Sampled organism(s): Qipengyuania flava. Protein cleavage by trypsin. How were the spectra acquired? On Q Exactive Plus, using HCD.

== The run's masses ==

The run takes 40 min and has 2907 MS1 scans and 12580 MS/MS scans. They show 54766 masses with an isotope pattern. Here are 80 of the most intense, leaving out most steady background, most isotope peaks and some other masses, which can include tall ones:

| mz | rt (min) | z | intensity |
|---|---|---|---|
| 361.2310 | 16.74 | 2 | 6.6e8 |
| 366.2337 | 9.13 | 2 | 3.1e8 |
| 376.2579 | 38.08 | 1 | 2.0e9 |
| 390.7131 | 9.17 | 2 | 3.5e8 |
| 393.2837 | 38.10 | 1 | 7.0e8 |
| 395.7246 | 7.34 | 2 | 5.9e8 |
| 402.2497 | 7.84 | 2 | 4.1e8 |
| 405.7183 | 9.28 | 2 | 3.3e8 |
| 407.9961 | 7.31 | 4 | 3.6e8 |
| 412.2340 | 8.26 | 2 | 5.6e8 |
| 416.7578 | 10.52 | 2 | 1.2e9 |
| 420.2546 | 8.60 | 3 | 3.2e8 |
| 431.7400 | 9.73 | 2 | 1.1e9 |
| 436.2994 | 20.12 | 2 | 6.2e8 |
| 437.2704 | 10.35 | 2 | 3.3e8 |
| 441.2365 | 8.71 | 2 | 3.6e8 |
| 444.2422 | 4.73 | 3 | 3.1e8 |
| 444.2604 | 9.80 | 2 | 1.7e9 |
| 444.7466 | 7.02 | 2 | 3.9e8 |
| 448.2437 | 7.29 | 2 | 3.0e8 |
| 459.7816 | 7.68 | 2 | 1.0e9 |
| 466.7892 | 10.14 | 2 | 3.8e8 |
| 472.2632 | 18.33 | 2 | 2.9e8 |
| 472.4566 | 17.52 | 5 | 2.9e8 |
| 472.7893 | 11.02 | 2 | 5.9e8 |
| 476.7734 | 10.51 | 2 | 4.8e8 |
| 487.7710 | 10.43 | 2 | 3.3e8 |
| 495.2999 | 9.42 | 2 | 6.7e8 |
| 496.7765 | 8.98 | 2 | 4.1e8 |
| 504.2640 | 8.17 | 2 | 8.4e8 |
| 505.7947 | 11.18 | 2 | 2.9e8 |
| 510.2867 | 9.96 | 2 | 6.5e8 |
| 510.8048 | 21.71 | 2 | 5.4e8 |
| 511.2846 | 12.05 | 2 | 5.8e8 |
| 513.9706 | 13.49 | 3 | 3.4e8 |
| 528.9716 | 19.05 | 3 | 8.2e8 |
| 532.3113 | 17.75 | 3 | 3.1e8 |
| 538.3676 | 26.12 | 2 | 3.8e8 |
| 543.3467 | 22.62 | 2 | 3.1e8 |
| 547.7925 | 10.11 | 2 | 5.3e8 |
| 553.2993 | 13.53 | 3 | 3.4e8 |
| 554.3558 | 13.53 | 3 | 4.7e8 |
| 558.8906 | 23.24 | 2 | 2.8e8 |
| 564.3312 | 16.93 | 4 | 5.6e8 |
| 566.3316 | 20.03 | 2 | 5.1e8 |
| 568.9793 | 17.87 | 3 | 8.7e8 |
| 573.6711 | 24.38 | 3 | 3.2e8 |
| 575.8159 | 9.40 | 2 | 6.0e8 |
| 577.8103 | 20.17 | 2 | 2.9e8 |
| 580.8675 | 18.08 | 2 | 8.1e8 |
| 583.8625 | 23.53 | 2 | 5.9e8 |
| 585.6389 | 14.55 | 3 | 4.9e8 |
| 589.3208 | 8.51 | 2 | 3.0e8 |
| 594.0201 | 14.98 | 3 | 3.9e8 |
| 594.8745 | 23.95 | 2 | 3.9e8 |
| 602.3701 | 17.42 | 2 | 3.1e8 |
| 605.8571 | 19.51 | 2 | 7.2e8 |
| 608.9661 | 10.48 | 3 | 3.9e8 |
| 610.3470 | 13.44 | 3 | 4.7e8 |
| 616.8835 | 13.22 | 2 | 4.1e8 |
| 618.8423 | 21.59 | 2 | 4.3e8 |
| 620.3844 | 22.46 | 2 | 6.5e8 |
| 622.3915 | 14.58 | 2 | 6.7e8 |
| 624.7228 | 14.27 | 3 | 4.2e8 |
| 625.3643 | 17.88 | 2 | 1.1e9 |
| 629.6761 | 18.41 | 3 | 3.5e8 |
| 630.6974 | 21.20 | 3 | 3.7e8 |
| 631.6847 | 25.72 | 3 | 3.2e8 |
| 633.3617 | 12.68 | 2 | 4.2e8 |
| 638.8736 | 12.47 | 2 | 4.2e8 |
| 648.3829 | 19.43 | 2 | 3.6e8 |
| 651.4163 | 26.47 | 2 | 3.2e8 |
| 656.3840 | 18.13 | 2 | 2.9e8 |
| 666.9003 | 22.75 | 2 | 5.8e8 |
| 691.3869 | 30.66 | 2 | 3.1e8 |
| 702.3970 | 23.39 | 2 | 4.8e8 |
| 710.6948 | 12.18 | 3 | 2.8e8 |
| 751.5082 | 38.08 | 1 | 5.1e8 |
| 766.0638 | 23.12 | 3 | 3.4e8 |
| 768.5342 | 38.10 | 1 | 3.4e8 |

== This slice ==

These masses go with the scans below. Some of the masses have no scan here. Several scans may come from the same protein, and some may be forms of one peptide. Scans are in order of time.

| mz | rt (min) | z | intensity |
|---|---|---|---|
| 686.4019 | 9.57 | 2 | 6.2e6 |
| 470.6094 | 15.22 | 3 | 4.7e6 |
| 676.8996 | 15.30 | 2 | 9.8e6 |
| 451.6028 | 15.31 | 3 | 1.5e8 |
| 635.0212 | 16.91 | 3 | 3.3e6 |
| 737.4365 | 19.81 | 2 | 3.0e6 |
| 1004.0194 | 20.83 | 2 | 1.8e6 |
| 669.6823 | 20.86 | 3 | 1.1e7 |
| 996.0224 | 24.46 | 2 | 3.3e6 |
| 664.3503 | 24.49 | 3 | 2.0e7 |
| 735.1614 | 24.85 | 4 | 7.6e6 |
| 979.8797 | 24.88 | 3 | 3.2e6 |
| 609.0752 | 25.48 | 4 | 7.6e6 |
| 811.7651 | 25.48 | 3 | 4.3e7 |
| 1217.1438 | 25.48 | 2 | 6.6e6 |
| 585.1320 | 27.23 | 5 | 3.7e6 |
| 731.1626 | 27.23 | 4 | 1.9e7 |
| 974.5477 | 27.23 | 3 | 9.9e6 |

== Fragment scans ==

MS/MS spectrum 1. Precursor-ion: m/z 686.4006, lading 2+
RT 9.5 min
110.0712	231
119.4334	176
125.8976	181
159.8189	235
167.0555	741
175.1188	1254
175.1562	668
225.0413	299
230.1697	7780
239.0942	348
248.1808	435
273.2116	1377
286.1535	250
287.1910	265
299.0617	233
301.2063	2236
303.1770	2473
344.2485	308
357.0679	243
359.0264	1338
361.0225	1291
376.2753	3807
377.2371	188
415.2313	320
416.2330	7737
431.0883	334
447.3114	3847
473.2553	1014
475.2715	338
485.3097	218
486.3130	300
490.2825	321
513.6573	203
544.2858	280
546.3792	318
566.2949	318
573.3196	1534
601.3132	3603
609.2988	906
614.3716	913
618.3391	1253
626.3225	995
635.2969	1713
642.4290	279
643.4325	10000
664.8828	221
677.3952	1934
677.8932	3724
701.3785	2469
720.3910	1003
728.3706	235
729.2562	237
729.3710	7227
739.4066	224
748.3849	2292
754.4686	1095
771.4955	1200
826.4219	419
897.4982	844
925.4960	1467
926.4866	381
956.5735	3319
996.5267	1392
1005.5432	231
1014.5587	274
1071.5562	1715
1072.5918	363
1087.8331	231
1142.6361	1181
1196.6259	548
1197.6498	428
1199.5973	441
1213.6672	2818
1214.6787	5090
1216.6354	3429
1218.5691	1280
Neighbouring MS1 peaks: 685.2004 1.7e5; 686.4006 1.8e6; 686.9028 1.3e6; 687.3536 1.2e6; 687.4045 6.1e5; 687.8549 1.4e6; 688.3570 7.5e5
Annotated peaks:
ion	m/z
cleaved tag	230.1697
a1	273.2116
b1	301.2063
y1	376.2753
b2	416.2330
y2	447.3114
b3	473.2553
y3	546.3792
a4	573.3196
b4	601.3132
y4	643.4325
p-18(2+)	677.3952
p-17(2+)	677.8932
a5	701.3785
b5	729.3710
y5-17	754.4686
y5	771.4955
b6	826.4219
a7	897.4982
b7	925.4960
y7	956.5735
b8	996.5267
Peptide matches:
1. (+229.16)-AN(+0.98)GQQPVAK(+229.16) 99%

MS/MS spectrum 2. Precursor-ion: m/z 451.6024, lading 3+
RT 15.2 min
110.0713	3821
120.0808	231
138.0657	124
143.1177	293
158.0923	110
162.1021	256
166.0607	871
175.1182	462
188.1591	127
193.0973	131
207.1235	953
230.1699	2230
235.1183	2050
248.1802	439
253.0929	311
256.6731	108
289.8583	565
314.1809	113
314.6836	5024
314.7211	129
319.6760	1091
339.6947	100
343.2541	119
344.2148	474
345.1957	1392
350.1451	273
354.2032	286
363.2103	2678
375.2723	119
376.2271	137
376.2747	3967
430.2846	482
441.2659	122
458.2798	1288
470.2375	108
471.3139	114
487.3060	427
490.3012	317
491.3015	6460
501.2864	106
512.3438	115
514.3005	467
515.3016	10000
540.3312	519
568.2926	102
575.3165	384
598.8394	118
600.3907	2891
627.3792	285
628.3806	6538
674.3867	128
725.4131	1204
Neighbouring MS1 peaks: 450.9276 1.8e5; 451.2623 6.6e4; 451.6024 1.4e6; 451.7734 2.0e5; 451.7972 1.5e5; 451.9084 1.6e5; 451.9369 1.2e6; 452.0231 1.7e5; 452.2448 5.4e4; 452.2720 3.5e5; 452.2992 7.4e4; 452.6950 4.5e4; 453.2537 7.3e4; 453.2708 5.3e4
Annotated peaks:
ion	m/z
imm H	110.0713
int(PH-28)	207.1235
cleaved tag	230.1699
int(PH)	235.1183
int(HD)	253.0929
y3(2+)	314.6836
b1	345.1957
int(PHD)	350.1451
y4-18(2+)	354.2032
y4(2+)	363.2103
y1	376.2747
a2	430.2846
b2	458.2798
a3	487.3060
y2	491.3015
b3	515.3016
a4	600.3907
b4	628.3806
y4	725.4131
Peptide matches:
1. (+229.16)-DLGIPHDK(+229.16) 99%

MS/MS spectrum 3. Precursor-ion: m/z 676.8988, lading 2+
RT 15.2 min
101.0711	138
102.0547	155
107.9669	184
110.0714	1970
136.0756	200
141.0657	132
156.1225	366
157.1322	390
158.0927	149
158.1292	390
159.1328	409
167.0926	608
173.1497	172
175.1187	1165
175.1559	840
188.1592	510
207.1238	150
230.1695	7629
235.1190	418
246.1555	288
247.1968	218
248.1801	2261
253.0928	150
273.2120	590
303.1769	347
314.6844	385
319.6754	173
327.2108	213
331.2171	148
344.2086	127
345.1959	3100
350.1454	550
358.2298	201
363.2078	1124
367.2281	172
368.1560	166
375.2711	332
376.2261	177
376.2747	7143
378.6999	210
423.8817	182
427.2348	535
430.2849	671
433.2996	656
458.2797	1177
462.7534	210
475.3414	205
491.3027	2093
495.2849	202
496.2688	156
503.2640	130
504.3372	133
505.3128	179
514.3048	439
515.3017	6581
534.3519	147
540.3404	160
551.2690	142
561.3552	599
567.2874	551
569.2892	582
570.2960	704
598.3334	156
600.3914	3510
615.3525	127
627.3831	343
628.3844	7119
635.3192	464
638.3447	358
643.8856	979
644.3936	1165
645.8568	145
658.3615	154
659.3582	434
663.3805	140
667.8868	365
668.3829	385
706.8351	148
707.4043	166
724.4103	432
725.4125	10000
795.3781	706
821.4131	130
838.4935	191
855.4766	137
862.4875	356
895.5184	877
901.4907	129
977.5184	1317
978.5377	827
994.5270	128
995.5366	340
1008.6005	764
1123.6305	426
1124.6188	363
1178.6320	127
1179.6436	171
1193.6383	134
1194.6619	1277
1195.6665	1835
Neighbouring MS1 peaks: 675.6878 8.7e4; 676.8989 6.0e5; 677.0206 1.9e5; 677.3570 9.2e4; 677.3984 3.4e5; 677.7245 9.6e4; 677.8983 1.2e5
Same neutral mass as scan 2, at another charge and at about the same time. Shared peaks include scan 2's b1, b2, b3, b4, y1, y2, y4 and y4(2+).
Annotated peaks:
ion	m/z
imm H	110.0714
int(PH-28)	207.1238
cleaved tag	230.1695
int(PH)	235.1190
int(HD)	253.0928
b1	345.1959
int(PHD)	350.1454
y4(2+)	363.2078
y1	376.2747
a2	430.2849
b2	458.2797
y2	491.3027
b3	515.3017
a4	600.3914
b4	628.3844
p-18(2+)	667.8868
p-17(2+)	668.3829
y4-18	707.4043
y4	725.4125
y5	838.4935
b6	862.4875
y6	895.5184
b7	977.5184
y7	1008.6005
Peptide matches:
1. (+229.16)-DLGIPHDK(+229.16) 99%

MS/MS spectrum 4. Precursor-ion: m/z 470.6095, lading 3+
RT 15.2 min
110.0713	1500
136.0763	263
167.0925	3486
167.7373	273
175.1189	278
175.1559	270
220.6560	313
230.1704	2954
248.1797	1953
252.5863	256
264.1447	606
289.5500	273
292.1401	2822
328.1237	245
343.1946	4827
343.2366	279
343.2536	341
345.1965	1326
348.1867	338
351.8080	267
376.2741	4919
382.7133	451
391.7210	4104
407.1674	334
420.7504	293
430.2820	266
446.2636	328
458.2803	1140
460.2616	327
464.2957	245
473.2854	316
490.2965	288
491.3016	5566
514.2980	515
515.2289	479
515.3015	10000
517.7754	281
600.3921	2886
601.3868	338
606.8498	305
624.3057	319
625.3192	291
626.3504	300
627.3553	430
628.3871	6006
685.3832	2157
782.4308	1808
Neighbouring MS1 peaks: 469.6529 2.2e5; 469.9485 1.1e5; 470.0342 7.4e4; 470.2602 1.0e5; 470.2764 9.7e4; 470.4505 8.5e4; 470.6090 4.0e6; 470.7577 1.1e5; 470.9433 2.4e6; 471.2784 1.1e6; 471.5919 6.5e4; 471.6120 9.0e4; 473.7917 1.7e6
Compared with scan 2, the neutral mass is about 57.02 Da heavier. Shared peaks include scan 2's b1, b2, b3, b4, y1 and y2. Shifted by that mass, divided by the ion's charge: scan 2's y3(2+) to 343.1946, y4 to 782.4308, y4(2+) to 391.7210.
Annotated peaks:
ion	m/z
imm H	110.0713
cleaved tag	230.1704
int(PH(+57.02)-28)	264.1447
int(PH(+57.02))	292.1401
y3(2+)	343.1946
b1	345.1965
y1	376.2741
y4-18(2+)	382.7133
y4(2+)	391.7210
int(PH(+57.02)D)	407.1674
a2	430.2820
b2	458.2803
b6(2+)	460.2616
y2	491.3016
b3	515.3015
b7(2+)	517.7754
a4	600.3921
b4	628.3871
y3	685.3832
y4	782.4308
Peptide matches:
1. (+229.16)-DLGIPH(+57.02)DK(+229.16) 90%

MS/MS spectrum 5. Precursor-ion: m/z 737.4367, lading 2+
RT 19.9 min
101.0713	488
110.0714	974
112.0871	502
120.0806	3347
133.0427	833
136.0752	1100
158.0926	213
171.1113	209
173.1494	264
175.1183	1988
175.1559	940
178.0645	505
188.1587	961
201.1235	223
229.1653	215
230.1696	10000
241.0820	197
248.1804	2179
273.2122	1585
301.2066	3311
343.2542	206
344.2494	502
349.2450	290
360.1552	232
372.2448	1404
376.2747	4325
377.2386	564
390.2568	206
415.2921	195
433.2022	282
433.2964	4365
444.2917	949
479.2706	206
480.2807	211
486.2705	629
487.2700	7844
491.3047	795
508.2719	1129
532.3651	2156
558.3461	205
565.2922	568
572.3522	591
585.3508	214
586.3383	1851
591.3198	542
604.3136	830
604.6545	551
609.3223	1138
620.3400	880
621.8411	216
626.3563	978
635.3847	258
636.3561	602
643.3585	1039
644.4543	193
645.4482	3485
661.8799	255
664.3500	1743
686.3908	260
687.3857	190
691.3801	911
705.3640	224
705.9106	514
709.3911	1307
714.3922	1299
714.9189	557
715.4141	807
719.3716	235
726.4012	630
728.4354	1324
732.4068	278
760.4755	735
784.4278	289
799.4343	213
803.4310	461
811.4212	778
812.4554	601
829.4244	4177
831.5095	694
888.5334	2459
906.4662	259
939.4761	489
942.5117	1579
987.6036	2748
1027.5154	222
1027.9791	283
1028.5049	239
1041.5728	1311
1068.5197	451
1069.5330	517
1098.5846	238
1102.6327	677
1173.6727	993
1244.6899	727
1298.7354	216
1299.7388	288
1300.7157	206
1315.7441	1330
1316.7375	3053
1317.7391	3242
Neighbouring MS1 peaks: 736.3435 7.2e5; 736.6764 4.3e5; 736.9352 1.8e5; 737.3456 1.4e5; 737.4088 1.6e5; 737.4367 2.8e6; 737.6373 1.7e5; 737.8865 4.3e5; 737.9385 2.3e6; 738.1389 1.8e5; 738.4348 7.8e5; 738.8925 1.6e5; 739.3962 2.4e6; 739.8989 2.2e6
Annotated peaks:
ion	m/z
cleaved tag	230.1696
a1	273.2122
b1	301.2066
a2	344.2494
b2	372.2448
y1	376.2747
y2	433.2964
b3	487.2700
y3	532.3651
a4	558.3461
b4	586.3383
b5	643.3585
y4	645.4482
b6	714.3922
p-18(2+)	728.4354
y5	760.4755
b7-18	811.4212
b7	829.4244
y6	831.5095
y7	888.5334
b8	942.5117
y8	987.6036
b9	1041.5728
y9	1102.6327
y10	1173.6727
Peptide matches:
1. (+229.16)-AADVGADLVGK(+229.16) 99%

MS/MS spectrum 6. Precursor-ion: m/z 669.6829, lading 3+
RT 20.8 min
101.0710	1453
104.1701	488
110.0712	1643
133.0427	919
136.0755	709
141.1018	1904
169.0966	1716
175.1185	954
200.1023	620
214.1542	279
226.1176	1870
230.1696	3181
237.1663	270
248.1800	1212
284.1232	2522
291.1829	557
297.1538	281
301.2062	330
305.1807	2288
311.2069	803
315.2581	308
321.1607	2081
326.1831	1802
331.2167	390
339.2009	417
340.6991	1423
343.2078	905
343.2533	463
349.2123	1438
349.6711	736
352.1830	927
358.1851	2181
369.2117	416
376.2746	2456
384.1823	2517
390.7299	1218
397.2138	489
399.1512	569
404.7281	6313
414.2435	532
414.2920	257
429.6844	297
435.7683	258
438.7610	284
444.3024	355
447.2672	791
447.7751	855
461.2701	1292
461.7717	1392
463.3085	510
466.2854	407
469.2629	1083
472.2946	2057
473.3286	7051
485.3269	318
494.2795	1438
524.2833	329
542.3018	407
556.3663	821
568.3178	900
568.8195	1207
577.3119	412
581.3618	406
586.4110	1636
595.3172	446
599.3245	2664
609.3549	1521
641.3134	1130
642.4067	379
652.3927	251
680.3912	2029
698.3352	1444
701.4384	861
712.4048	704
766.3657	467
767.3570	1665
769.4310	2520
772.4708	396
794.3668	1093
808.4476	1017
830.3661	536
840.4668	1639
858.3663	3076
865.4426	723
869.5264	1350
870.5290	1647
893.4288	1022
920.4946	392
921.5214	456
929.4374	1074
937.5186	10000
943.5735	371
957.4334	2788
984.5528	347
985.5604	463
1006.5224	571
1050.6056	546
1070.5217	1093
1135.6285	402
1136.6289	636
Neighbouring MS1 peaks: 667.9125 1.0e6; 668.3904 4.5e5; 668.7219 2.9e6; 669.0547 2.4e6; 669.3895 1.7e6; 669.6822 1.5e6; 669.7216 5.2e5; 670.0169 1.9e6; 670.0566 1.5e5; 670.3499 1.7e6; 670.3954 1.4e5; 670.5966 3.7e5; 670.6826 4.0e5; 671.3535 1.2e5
Annotated peaks:
ion	m/z
imm Q	101.0710
imm C(cam)	133.0427
imm Y	136.0755
y1	175.1185
int(PAG)	226.1176
cleaved tag	230.1696
int(QAP)	297.1538
y3-17	326.1831
b1	331.2167
int(LPAG)	339.2009
y3	343.2078
y4-17	397.2138
y4	414.2435
a2	466.2854
y10(2+)	469.2629
b2	494.2795
int(PAGLGQ)	524.2833
y5	542.3018
y6	599.3245
b3	641.3134
b4	698.3352
y7	712.4048
y8	769.4310
b5-64	794.3668
a5	830.3661
y9	840.4668
b5	858.3663
y10-17	920.4946
a6	929.4374
y10	937.5186
b6	957.4334
b7-64	1006.5224
y11	1050.6056
b7	1070.5217
Peptide matches:
1. (+229.16)-TYM(+15.99)GC(+57.02)VLPAGLGQAPAR 99%
Likely co-fragmented peptide: (+229.16)-IEHAQIVDPADLPK(+229.16) (3+, m/z 668.72): y1 376.2746, b2 472.2946, y2 473.3286, y3 586.4110, b3 609.3549, b4 680.3912, y4 701.4384, y5 772.4708, b5 808.4476, y6 869.5264, y7 984.5528, b8 1135.6285

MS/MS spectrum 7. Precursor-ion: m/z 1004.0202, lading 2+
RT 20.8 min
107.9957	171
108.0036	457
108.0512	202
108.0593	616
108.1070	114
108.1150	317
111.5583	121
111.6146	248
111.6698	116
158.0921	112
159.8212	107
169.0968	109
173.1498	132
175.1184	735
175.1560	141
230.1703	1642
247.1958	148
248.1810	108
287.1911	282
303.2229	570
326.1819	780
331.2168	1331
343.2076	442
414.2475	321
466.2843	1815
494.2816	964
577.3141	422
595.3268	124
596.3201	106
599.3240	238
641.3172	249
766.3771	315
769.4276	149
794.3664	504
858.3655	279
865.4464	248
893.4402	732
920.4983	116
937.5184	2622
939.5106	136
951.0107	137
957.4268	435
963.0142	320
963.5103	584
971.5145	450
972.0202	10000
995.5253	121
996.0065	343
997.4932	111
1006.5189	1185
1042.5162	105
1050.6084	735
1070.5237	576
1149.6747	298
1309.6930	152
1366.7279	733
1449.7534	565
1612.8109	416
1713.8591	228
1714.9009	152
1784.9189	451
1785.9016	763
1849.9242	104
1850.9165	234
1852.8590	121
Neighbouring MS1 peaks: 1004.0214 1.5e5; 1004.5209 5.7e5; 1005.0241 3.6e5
The same neutral mass as scan 6, at another charge and at about the same time. Shared peaks include scan 6's b7, y1, y3, y4, y6, y8, y10 and y11.
Annotated peaks:
ion	m/z
y1-17	158.0921
y1	175.1184
cleaved tag	230.1703
a1	303.2229
y3-17	326.1819
b1	331.2168
y3	343.2076
y4	414.2475
a2	466.2843
b2	494.2816
b3-64	577.3141
y6	599.3240
b3	641.3172
y8	769.4276
b5-64	794.3664
b5	858.3655
b6-64	893.4402
y10-17	920.4983
y10	937.5184
b6	957.4268
p-64(2+)	972.0202
p-17(2+)	995.5253
b7-64	1006.5189
a7	1042.5162
y11	1050.6084
b7	1070.5237
y12	1149.6747
y13	1309.6930
y14	1366.7279
y15-64	1449.7534
y16-64	1612.8109
Peptide matches:
1. (+229.16)-TYM(+15.99)GC(+57.02)VLPAGLGQAPAR 99%

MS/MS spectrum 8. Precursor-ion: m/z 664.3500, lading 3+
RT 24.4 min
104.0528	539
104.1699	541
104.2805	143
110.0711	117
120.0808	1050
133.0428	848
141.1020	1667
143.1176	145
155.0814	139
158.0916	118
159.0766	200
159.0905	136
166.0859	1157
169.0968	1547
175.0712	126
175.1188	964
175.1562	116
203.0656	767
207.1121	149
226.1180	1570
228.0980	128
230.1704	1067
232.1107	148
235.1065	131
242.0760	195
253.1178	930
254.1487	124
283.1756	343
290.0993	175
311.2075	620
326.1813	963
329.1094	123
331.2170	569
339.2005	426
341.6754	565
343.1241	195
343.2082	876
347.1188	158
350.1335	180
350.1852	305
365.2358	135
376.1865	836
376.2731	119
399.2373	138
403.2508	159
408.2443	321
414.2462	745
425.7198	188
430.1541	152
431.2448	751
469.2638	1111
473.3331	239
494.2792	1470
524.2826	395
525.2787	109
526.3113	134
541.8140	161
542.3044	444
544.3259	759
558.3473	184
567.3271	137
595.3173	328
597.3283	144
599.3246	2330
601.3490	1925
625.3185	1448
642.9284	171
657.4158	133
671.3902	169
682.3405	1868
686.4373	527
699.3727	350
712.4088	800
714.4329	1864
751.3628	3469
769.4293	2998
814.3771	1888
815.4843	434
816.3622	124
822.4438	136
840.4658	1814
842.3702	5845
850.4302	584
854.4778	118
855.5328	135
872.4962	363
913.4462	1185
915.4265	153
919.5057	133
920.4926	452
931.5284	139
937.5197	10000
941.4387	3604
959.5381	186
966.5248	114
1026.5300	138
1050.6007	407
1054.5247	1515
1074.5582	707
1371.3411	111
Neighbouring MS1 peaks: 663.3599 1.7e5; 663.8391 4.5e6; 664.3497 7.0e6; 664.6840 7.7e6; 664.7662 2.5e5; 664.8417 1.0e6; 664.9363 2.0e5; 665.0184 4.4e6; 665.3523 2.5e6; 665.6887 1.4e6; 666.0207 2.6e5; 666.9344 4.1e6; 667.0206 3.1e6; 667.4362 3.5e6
Against scan 7, the neutral mass is about 16.00 Da lighter. The peaks in common include scan 7's b2, y1, y3, y4, y6, y8, y10 and y11. Moved by the same mass: that scan's b3 to 625.3185, b5 to 842.3702, b6 to 941.4387, b7 to 1054.5247.
Annotated peaks:
ion	m/z
imm M	104.0528
imm C(cam)	133.0428
int(PA-28)	141.1020
y1-17	158.0916
int(PA)	169.0968
y1	175.1188
int(PAG)	226.1180
cleaved tag	230.1704
y3-17	326.1813
b1	331.2170
int(LPAG)	339.2005
y3	343.2082
y4	414.2462
y10(2+)	469.2638
b2	494.2792
int(PAGLGQ)	524.2826
y5-17	525.2787
y5	542.3044
a3	597.3283
y6	599.3246
b3	625.3185
b4	682.3405
y7	712.4088
y8	769.4293
a5	814.3771
y9	840.4658
b5	842.3702
a6	913.4462
y10-17	920.4926
y10	937.5197
b6	941.4387
a7	1026.5300
y11	1050.6007
b7	1054.5247
Peptide matches:
1. (+229.16)-TYMGC(+57.02)VLPAGLGQAPAR 99%

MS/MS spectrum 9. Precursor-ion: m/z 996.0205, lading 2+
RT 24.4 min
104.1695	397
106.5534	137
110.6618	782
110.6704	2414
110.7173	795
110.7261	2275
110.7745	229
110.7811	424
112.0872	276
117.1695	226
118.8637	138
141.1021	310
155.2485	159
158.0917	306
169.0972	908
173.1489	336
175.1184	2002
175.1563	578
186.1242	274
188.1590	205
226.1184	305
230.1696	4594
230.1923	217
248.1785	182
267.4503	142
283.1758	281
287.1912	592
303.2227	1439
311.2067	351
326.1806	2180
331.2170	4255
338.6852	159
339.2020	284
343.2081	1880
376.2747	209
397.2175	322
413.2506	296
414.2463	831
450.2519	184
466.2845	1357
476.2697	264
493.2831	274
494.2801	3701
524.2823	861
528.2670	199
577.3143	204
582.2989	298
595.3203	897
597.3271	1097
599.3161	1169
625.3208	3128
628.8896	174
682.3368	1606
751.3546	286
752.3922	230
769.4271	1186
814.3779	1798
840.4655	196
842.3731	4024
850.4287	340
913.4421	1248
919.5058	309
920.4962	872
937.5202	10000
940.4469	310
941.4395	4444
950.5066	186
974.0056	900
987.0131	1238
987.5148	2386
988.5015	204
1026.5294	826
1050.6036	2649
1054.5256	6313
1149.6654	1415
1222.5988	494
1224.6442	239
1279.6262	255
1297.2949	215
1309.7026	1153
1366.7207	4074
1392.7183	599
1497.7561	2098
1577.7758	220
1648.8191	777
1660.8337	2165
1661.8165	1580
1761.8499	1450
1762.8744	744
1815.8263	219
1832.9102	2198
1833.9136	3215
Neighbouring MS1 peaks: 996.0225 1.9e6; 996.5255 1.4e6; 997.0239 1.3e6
The same neutral mass as scan 8, at another charge and at about the same time. Shared peaks include scan 8's y1, y3, y4, y6, y8, y9, y10 and y11.
Annotated peaks:
ion	m/z
imm R-17	112.0872
int(PA-28)	141.1021
y1-17	158.0917
int(PA)	169.0972
y1	175.1184
int(PAG)	226.1184
cleaved tag	230.1696
a1	303.2227
y3-17	326.1806
b1	331.2170
int(LPAG)	339.2020
y3	343.2081
y4-17	397.2175
y4	414.2463
a2	466.2845
b2-18	476.2697
b2	494.2801
int(PAGLGQ)	524.2823
y6-17	582.2989
a3	597.3271
y6	599.3161
b3	625.3208
b4	682.3368
y8-17	752.3922
y8	769.4271
a5	814.3779
y9	840.4655
b5	842.3731
a6	913.4421
y10-17	920.4962
y10	937.5202
b6	941.4395
p-18(2+)	987.0131
p-17(2+)	987.5148
a7	1026.5294
y11	1050.6036
b7	1054.5256
y12	1149.6654
b9	1222.5988
b10	1279.6262
y13	1309.7026
y14	1366.7207
b11	1392.7183
y15	1497.7561
b14	1648.8191
y16	1660.8337
Peptide matches:
1. (+229.16)-TYMGC(+57.02)VLPAGLGQAPAR 99%

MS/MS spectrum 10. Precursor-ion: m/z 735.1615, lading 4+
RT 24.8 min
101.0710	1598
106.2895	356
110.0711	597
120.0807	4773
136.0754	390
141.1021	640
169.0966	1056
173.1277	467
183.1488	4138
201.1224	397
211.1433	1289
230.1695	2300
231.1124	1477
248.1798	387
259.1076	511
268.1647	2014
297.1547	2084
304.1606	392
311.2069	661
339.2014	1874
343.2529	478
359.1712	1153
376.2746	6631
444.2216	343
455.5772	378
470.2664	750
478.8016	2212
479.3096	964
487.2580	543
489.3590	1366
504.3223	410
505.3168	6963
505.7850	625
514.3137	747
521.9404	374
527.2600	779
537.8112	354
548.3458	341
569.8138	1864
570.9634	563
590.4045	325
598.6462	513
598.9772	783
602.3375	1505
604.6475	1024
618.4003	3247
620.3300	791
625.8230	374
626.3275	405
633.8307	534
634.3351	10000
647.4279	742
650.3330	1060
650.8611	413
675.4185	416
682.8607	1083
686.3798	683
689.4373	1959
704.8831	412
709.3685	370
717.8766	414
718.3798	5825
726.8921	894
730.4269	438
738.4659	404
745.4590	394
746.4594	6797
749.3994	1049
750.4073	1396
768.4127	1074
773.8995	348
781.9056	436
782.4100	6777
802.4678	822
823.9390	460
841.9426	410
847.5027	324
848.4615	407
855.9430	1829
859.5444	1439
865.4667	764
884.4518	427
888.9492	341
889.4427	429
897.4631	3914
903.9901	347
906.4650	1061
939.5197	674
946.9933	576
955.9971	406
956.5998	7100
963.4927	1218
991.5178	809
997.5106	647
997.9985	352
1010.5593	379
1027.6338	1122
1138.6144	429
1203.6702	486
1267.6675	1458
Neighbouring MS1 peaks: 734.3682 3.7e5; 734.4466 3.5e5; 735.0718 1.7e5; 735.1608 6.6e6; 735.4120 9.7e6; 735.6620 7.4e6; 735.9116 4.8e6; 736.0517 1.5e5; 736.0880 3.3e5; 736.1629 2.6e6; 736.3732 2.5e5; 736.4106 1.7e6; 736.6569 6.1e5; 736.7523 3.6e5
Annotated peaks:
ion	m/z
imm Q	101.0710
imm H	110.0711
imm F	120.0807
int(PA-28)	141.1021
int(PA)	169.0966
int(TV-28)	173.1277
int(PI-28)	183.1488
int(TV)	201.1224
int(PI)	211.1433
cleaved tag	230.1695
int(VAP)	268.1647
int(PAQ)	297.1547
int(APIG)	339.2014
b1	343.2529
y1	376.2746
int(PAQF)	444.2216
b7(2+)	470.2664
y7(2+)	478.8016
y2	505.3168
b8(2+)	505.7850
b9(2+)	569.8138
y3	618.4003
b10-17(2+)	625.8230
b10-17(2+) 13C	626.3275
b10(2+)	634.3351
b11(2+)	682.8607
y4	689.4373
b12-18(2+)	709.3685
b12(2+)	718.3798
b6-64	738.4659
y5	746.4594
b13-17(2+)	773.8995
b13(2+)	782.4100
b6	802.4678
b14(2+)	855.9430
y6	859.5444
b15-18(2+)	897.4631
b15(2+)	906.4650
b7	939.5197
b16-18(2+)	946.9933
b16(2+)	955.9971
y7	956.5998
b17(2+)	991.5178
b8	1010.5593
y8	1027.6338
b9	1138.6144
b10-64	1203.6702
b10	1267.6675
Peptide matches:
1. (+229.16)-IVAM(+15.99)AAHAQEPAQFTVAPIGAIEK(+229.16) 99%

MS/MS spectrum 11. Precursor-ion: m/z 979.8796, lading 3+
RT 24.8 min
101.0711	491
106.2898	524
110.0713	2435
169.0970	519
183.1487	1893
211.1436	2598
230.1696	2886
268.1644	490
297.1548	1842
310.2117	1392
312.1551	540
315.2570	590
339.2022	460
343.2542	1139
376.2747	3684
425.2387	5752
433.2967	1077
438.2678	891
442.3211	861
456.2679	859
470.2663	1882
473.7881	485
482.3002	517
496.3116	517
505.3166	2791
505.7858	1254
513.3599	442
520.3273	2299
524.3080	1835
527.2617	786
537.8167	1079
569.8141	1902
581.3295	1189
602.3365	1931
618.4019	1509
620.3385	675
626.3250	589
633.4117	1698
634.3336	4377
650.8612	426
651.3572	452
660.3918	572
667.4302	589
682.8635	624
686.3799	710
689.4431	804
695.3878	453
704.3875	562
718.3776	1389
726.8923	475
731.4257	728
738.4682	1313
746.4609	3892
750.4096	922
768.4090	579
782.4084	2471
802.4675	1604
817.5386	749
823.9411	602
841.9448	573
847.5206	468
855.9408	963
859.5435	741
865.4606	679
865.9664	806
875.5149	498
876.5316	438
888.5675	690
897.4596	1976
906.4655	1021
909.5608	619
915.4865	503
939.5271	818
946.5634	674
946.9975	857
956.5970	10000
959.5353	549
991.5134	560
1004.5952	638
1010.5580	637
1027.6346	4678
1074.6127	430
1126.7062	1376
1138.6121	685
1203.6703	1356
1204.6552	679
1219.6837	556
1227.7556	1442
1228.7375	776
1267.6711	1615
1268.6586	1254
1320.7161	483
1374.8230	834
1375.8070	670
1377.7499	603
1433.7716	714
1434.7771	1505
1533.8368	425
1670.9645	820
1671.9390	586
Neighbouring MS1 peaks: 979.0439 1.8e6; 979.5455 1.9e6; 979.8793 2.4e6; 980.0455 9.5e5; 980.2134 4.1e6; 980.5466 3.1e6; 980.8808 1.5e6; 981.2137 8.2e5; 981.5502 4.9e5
The same neutral mass as scan 10, in a different charge state and at about the same time. Recurring here: that scan's y1, y2, y3, y4, y5, y6, y7 and y8.
Annotated peaks:
ion	m/z
imm Q	101.0711
imm H	110.0713
int(PA)	169.0970
int(PI-28)	183.1487
int(PI)	211.1436
cleaved tag	230.1696
int(VAP)	268.1644
int(PAQ)	297.1548
a1	315.2570
int(APIG)	339.2022
b1	343.2542
y1	376.2747
b2	442.3211
b7(2+)	470.2663
y2	505.3166
b8(2+)	505.7858
b3	513.3599
b9(2+)	569.8141
int(PIGAIE)	581.3295
y3	618.4019
b10(2+)	634.3336
b4	660.3918
b5-64	667.4302
b11(2+)	682.8635
y4	689.4431
b12(2+)	718.3776
b5	731.4257
b6-64	738.4682
y5	746.4609
b13(2+)	782.4084
b6	802.4675
b14(2+)	855.9408
y6	859.5435
b15-18(2+)	897.4596
b15(2+)	906.4655
b7	939.5271
b8-64	946.5634
b16-18(2+)	946.9975
y7	956.5970
b17(2+)	991.5134
b8	1010.5580
y8	1027.6346
y9	1126.7062
b9	1138.6121
b10-64	1203.6703
y10	1227.7556
b10	1267.6711
y11	1374.8230
y14	1670.9645
Peptide matches:
1. (+229.16)-IVAM(+15.99)AAHAQEPAQFTVAPIGAIEK(+229.16) 99%

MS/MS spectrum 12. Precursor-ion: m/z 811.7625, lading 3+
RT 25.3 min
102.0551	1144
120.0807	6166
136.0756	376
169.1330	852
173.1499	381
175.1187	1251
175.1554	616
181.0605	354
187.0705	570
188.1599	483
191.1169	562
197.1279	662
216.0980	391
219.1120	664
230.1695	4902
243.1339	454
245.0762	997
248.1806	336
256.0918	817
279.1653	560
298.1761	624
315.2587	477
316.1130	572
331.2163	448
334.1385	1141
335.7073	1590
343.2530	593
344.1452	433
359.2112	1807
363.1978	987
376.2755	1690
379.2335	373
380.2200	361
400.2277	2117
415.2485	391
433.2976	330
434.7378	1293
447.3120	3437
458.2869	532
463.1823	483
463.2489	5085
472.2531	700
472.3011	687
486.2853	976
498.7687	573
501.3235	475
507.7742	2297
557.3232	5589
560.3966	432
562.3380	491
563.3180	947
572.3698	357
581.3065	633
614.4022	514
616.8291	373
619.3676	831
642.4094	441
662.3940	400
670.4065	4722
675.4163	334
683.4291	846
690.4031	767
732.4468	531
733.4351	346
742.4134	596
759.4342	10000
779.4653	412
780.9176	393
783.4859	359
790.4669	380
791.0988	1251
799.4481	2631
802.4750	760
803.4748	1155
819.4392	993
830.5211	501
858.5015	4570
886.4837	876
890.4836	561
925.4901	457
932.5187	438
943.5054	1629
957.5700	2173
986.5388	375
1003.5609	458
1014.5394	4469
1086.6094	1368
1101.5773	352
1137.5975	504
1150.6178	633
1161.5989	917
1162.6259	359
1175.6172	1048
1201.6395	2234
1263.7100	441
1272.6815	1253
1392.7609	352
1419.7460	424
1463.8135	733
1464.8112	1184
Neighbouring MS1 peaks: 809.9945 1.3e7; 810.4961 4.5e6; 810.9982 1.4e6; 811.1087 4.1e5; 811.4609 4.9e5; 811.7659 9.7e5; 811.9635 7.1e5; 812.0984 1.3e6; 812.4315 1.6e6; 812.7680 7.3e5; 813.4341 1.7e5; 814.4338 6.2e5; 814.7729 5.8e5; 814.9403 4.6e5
Annotated peaks:
ion	m/z
imm E	102.0551
imm F	120.0807
int(VP-28)	169.1330
y1	175.1187
int(AD)	187.0705
int(AF-28)	191.1169
int(VP)	197.1279
int(SGA)	216.0980
int(AF)	219.1120
cleaved tag	230.1695
int(IE)	243.1339
int(DE)	245.0762
int(PVT)	298.1761
int(ADE)	316.1130
int(FAD)	334.1385
int(DEV)	344.1452
y3	363.1978
y7(2+)	380.2200
b2	415.2485
a3	458.2869
int(FADE)	463.1823
b3	486.2853
b4	557.3232
y5	563.3180
a5	642.4094
b5	670.4065
y7-17	742.4134
y7	759.4342
b6	799.4481
y8	858.5015
b7	886.4837
b8-18	925.4901
b8	943.5054
y9	957.5700
a9	986.5388
b9	1014.5394
y10	1086.6094
b10	1161.5989
y11	1201.6395
y12	1272.6815
y13	1419.7460
Peptide matches:
1. (+229.16)-ANAAIESGAFADEVVPVTVSTR 99%

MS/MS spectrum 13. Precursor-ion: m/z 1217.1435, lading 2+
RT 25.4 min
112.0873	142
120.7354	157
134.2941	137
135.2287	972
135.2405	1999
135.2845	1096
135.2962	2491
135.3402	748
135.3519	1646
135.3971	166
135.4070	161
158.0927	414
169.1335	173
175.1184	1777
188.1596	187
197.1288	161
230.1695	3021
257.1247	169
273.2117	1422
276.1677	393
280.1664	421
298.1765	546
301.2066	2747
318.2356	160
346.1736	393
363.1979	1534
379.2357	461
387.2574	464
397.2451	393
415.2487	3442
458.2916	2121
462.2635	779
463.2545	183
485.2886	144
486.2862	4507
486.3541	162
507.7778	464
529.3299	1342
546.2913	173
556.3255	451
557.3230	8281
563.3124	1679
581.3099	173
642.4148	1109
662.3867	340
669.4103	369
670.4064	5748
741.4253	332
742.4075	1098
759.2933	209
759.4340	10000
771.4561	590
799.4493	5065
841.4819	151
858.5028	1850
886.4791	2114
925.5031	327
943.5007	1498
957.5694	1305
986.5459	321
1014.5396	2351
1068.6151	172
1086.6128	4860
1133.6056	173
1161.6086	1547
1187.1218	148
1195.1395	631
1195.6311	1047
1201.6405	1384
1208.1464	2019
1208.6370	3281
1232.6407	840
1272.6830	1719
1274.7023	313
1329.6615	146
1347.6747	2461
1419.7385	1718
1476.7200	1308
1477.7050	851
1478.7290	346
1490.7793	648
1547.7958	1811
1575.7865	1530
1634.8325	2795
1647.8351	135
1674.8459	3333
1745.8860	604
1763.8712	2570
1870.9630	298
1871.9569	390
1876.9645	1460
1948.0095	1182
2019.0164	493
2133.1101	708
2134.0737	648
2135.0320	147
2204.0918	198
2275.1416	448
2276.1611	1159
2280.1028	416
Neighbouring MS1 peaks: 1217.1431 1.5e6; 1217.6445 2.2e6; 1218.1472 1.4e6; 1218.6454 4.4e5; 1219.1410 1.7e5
The same neutral mass as scan 12, at another charge and at about the same time. The peaks in common include scan 12's y5, y7, y8, y9, y10, y11, y12 and y13.
Annotated peaks:
ion	m/z
imm R-17	112.0873
y1-17	158.0927
int(VP-28)	169.1335
y1	175.1184
int(VP)	197.1288
cleaved tag	230.1695
int(NAA)	257.1247
a1	273.2117
y2	276.1677
int(PVT-18)	280.1664
int(PVT)	298.1765
b1	301.2066
y3-17	346.1736
y3	363.1979
a2	387.2574
int(VPVT)	397.2451
b2	415.2487
a3	458.2916
y4	462.2635
b3	486.2862
a4	529.3299
y5-17	546.2913
b4	557.3230
y5	563.3124
a5	642.4148
y6	662.3867
b5	670.4064
y7-18	741.4253
y7-17	742.4075
y7	759.4340
a6	771.4561
b6	799.4493
y8-17	841.4819
y8	858.5028
b7	886.4791
b8	943.5007
y9	957.5694
a9	986.5459
b9	1014.5396
y10	1086.6128
a10	1133.6056
b10	1161.6086
y11	1201.6405
p-18(2+)	1208.1464
p-17(2+)	1208.6370
b11	1232.6407
y12	1272.6830
b12-18	1329.6615
b12	1347.6747
y13	1419.7385
b13	1476.7200
y14	1490.7793
y15	1547.7958
b14	1575.7865
y16	1634.8325
b15	1674.8459
y17	1763.8712
b17	1870.9630
b17 13C	1871.9569
y18	1876.9645
y19	1948.0095
y20	2019.0164
Peptide matches:
1. (+229.16)-ANAAIESGAFADEVVPVTVSTR 99%

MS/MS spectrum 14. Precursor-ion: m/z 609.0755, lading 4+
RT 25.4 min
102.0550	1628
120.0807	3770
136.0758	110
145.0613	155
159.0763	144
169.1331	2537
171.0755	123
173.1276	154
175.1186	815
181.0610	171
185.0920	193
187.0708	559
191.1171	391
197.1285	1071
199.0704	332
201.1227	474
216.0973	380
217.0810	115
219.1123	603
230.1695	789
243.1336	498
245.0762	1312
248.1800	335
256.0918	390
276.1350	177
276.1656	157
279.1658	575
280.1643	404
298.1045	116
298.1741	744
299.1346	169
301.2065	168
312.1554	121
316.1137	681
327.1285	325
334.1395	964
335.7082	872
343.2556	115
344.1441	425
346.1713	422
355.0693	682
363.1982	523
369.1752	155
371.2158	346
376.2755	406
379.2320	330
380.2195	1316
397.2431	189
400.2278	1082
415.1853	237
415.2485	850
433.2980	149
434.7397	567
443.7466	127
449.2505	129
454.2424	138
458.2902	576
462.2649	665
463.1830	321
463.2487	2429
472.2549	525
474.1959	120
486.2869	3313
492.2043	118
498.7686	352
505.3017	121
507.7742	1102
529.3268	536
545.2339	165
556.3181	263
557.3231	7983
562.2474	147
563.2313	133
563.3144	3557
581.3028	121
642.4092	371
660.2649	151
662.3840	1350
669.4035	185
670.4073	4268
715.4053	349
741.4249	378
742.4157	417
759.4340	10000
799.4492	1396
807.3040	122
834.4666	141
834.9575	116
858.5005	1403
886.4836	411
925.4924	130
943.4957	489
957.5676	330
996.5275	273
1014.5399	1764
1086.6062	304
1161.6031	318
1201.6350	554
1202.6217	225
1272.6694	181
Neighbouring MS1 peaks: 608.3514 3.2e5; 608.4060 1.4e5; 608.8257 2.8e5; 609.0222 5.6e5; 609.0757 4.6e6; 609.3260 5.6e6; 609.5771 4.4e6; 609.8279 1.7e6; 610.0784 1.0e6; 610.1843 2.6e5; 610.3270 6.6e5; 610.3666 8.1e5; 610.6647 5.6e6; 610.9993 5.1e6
Same neutral mass as scan 13, in a different charge state and at about the same time. Shared peaks include scan 13's y5, y6, y7, y8, y9, y10, y11 and y12.
Annotated peaks:
ion	m/z
imm E	102.0550
imm F	120.0807
int(SG)	145.0613
int(AD-28)	159.0763
int(VP-28)	169.1331
int(VT-28)	173.1276
y1	175.1186
int(AD)	187.0708
int(AF-28)	191.1171
int(VP)	197.1285
int(ES-18)	199.0704
int(VT)	201.1227
int(SGA)	216.0973
int(ES)	217.0810
int(AF)	219.1123
cleaved tag	230.1695
int(IE)	243.1336
int(DE)	245.0762
int(GAF)	276.1350
y2	276.1656
int(PVT-18)	280.1643
int(ADE-18)	298.1045
int(PVT)	298.1741
b1	301.2065
int(ADE)	316.1137
int(FAD)	334.1395
int(DEV)	344.1441
y3-17	346.1713
y3	363.1982
y7-18(2+)	371.2158
y7(2+)	380.2195
b2-18	397.2431
b2	415.2485
a3	458.2902
y4	462.2649
int(FADE)	463.1830
b3	486.2869
a4	529.3268
b4	557.3231
y5	563.3144
a5	642.4092
y6	662.3840
b5	670.4073
y7-18	741.4249
y7-17	742.4157
y7	759.4340
b6	799.4492
y8	858.5005
b7	886.4836
b8-18	925.4924
b8	943.4957
y9	957.5676
b9-18	996.5275
b9	1014.5399
y10	1086.6062
b10	1161.6031
y11	1201.6350
y12	1272.6694
Peptide matches:
1. (+229.16)-ANAAIESGAFADEVVPVTVSTR 99%

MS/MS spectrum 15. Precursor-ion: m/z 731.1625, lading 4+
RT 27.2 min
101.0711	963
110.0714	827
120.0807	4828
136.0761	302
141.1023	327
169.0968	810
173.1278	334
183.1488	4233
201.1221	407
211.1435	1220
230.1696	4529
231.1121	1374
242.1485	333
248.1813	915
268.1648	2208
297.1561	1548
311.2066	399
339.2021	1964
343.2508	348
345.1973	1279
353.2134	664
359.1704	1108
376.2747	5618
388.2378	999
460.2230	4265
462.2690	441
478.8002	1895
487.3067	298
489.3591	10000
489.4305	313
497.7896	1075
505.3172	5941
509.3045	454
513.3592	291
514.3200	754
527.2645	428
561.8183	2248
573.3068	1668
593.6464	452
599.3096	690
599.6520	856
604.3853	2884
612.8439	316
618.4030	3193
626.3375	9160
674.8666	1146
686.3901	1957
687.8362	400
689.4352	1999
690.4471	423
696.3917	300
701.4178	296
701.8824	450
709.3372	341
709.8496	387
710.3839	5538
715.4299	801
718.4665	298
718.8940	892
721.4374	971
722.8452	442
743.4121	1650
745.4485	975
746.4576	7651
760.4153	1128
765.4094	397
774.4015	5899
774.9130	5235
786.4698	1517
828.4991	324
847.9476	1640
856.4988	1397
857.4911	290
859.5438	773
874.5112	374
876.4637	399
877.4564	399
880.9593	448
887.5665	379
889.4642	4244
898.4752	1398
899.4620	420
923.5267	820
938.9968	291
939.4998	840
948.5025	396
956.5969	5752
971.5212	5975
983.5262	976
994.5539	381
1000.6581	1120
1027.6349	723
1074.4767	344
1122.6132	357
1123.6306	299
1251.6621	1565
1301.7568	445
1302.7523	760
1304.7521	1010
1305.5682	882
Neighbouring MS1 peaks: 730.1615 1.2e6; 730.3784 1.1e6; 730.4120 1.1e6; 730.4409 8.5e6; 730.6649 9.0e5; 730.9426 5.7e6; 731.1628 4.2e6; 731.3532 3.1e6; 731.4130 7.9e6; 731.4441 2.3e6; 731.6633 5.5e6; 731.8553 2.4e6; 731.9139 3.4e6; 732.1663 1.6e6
Relative to scan 10, this peptide measures about 16.00 Da lighter. Shared peaks include that scan's y2, y3, y4, y5, y6, y7, y7(2+) and y8. Shifted by that mass, divided by the ion's charge: that scan's b6 to 786.4698, b7 to 923.5267, b7(2+) to 462.2690, b8 to 994.5539, b8(2+) to 497.7896.
Annotated peaks:
ion	m/z
imm Q	101.0711
imm H	110.0714
imm F	120.0807
int(PA-28)	141.1023
int(PA)	169.0968
int(TV-28)	173.1278
int(PI-28)	183.1488
int(TV)	201.1221
int(PI)	211.1435
cleaved tag	230.1696
int(IGA)	242.1485
int(VAP)	268.1648
int(PAQ)	297.1561
int(APIG)	339.2021
b1	343.2508
y1	376.2747
b7(2+)	462.2690
y7(2+)	478.8002
y2-18	487.3067
b8(2+)	497.7896
y2	505.3172
b3	513.3592
y8(2+)	514.3200
b9(2+)	561.8183
y3	618.4030
b10(2+)	626.3375
b11(2+)	674.8666
y4	689.4352
b12-17(2+)	701.8824
b12(2+)	710.3839
b5	715.4299
y5	746.4576
b13-18(2+)	765.4094
b13(2+)	774.4015
b6	786.4698
b14(2+)	847.9476
y6	859.5438
b15-18(2+)	889.4642
b15(2+)	898.4752
b7	923.5267
b16-18(2+)	938.9968
b16-17(2+)	939.4998
y7	956.5969
b17(2+)	983.5262
b8	994.5539
y8	1027.6349
b9	1122.6132
b10	1251.6621
Peptide matches:
1. (+229.16)-IVAMAAHAQEPAQFTVAPIGAIEK(+229.16) 99%

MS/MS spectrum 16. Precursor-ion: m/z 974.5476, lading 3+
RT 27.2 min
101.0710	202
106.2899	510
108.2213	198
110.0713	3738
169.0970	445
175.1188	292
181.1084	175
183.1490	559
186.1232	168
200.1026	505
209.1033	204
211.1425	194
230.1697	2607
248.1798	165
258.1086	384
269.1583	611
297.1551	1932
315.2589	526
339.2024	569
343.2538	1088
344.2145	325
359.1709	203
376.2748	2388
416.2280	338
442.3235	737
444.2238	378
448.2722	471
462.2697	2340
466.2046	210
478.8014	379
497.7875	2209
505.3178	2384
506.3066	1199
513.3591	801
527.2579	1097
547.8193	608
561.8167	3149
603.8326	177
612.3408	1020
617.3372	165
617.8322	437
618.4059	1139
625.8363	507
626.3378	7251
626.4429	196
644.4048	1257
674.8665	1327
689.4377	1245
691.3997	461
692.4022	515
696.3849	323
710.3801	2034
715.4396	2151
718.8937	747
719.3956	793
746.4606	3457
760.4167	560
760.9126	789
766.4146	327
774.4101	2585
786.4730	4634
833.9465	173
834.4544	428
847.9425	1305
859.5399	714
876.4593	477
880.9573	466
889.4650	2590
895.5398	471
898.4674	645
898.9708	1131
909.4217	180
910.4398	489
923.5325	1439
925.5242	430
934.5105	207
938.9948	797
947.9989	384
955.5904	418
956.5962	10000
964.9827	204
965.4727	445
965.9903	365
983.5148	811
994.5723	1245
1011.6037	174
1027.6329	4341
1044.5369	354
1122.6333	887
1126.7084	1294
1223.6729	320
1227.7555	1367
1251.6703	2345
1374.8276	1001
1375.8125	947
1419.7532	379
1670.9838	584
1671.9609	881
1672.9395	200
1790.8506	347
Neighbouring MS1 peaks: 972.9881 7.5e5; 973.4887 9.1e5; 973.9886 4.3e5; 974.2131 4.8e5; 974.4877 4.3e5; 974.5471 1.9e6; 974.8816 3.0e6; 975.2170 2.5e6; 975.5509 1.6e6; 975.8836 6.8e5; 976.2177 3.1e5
Same neutral mass as scan 15, in a different charge state and at about the same time. Shared peaks include that scan's y2, y3, y4, y5, y6, y7, y7(2+) and y8.
Annotated peaks:
ion	m/z
imm Q	101.0710
imm H	110.0713
int(PA)	169.0970
int(AH-28)	181.1084
int(PI-28)	183.1490
int(AQ)	200.1026
int(AH)	209.1033
int(PI)	211.1425
cleaved tag	230.1697
int(QE)	258.1086
int(PAQ)	297.1551
a1	315.2589
int(APIG)	339.2024
b1	343.2538
y1	376.2748
b2	442.3235
int(PAQF)	444.2238
b7(2+)	462.2697
int(HAQE)	466.2046
y7(2+)	478.8014
b8(2+)	497.7875
y2	505.3178
b3	513.3591
b9(2+)	561.8167
b10-18(2+)	617.3372
b10-17(2+)	617.8322
y3	618.4059
b10(2+)	626.3378
b4	644.4048
b11(2+)	674.8665
y4	689.4377
b12(2+)	710.3801
b5	715.4396
y5	746.4606
b13(2+)	774.4101
b6	786.4730
b14(2+)	847.9425
y6	859.5399
b15-18(2+)	889.4650
a7	895.5398
b15(2+)	898.4674
b15(2+) 13C	898.9708
b7	923.5325
b16-18(2+)	938.9948
b16(2+)	947.9989
y7	956.5962
b17(2+)	983.5148
b8	994.5723
y8	1027.6329
b9	1122.6333
y9	1126.7084
a10	1223.6729
y10	1227.7555
b10	1251.6703
y11	1374.8276
b12	1419.7532
y14	1670.9838
Peptide matches:
1. (+229.16)-IVAMAAHAQEPAQFTVAPIGAIEK(+229.16) 99%

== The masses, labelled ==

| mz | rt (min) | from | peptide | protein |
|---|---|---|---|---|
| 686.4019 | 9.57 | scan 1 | (+229.16)-AN(+0.98)GQQPVAK(+229.16) | Acetyl-CoA C-acyltransferase (A0A222EVD0) |
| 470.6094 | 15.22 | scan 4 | (+229.16)-DLGIPH(+57.02)DK(+229.16) | Acetyl-CoA C-acyltransferase (A0A222EVD0) |
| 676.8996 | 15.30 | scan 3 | (+229.16)-DLGIPHDK(+229.16) | Acetyl-CoA C-acyltransferase (A0A222EVD0) |
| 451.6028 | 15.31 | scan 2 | (+229.16)-DLGIPHDK(+229.16) | Acetyl-CoA C-acyltransferase (A0A222EVD0) |
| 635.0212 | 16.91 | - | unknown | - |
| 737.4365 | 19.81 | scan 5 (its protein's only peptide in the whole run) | (+229.16)-AADVGADLVGK(+229.16) | hppA (rests on one peptide) |
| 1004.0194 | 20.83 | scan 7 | (+229.16)-TYM(+15.99)GC(+57.02)VLPAGLGQAPAR | Acetyl-CoA C-acyltransferase (A0A222EVD0) |
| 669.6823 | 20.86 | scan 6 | (+229.16)-TYM(+15.99)GC(+57.02)VLPAGLGQAPAR | Acetyl-CoA C-acyltransferase (A0A222EVD0) |
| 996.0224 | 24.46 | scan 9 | (+229.16)-TYMGC(+57.02)VLPAGLGQAPAR | Acetyl-CoA C-acyltransferase (A0A222EVD0) |
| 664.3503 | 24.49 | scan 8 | (+229.16)-TYMGC(+57.02)VLPAGLGQAPAR | Acetyl-CoA C-acyltransferase (A0A222EVD0) |
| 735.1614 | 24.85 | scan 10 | (+229.16)-IVAM(+15.99)AAHAQEPAQFTVAPIGAIEK(+229.16) | Acetyl-CoA C-acyltransferase (A0A222EVD0) |
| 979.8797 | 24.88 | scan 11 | (+229.16)-IVAM(+15.99)AAHAQEPAQFTVAPIGAIEK(+229.16) | Acetyl-CoA C-acyltransferase (A0A222EVD0) |
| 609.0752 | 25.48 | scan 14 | (+229.16)-ANAAIESGAFADEVVPVTVSTR | Acetyl-CoA C-acyltransferase (A0A222EVD0) |
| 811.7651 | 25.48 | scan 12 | (+229.16)-ANAAIESGAFADEVVPVTVSTR | Acetyl-CoA C-acyltransferase (A0A222EVD0) |
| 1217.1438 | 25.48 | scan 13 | (+229.16)-ANAAIESGAFADEVVPVTVSTR | Acetyl-CoA C-acyltransferase (A0A222EVD0) |
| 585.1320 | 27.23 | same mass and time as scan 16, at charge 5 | (+229.16)-IVAMAAHAQEPAQFTVAPIGAIEK(+229.16) | Acetyl-CoA C-acyltransferase (A0A222EVD0) |
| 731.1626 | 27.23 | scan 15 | (+229.16)-IVAMAAHAQEPAQFTVAPIGAIEK(+229.16) | Acetyl-CoA C-acyltransferase (A0A222EVD0) |
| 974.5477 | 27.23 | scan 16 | (+229.16)-IVAMAAHAQEPAQFTVAPIGAIEK(+229.16) | Acetyl-CoA C-acyltransferase (A0A222EVD0) |

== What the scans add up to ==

- Scans 1, 2, 3, 4, 6, 7, 8, 9, 10, 11, 12, 13, 14, 15 and 16: 5 peptides of Acetyl-CoA C-acyltransferase (D0Y83_11465, A0A222EVD0, Qipengyuania flava). These scans cover residues 57-73, 193-214, 272-304 and 335-342 of its 398 residues.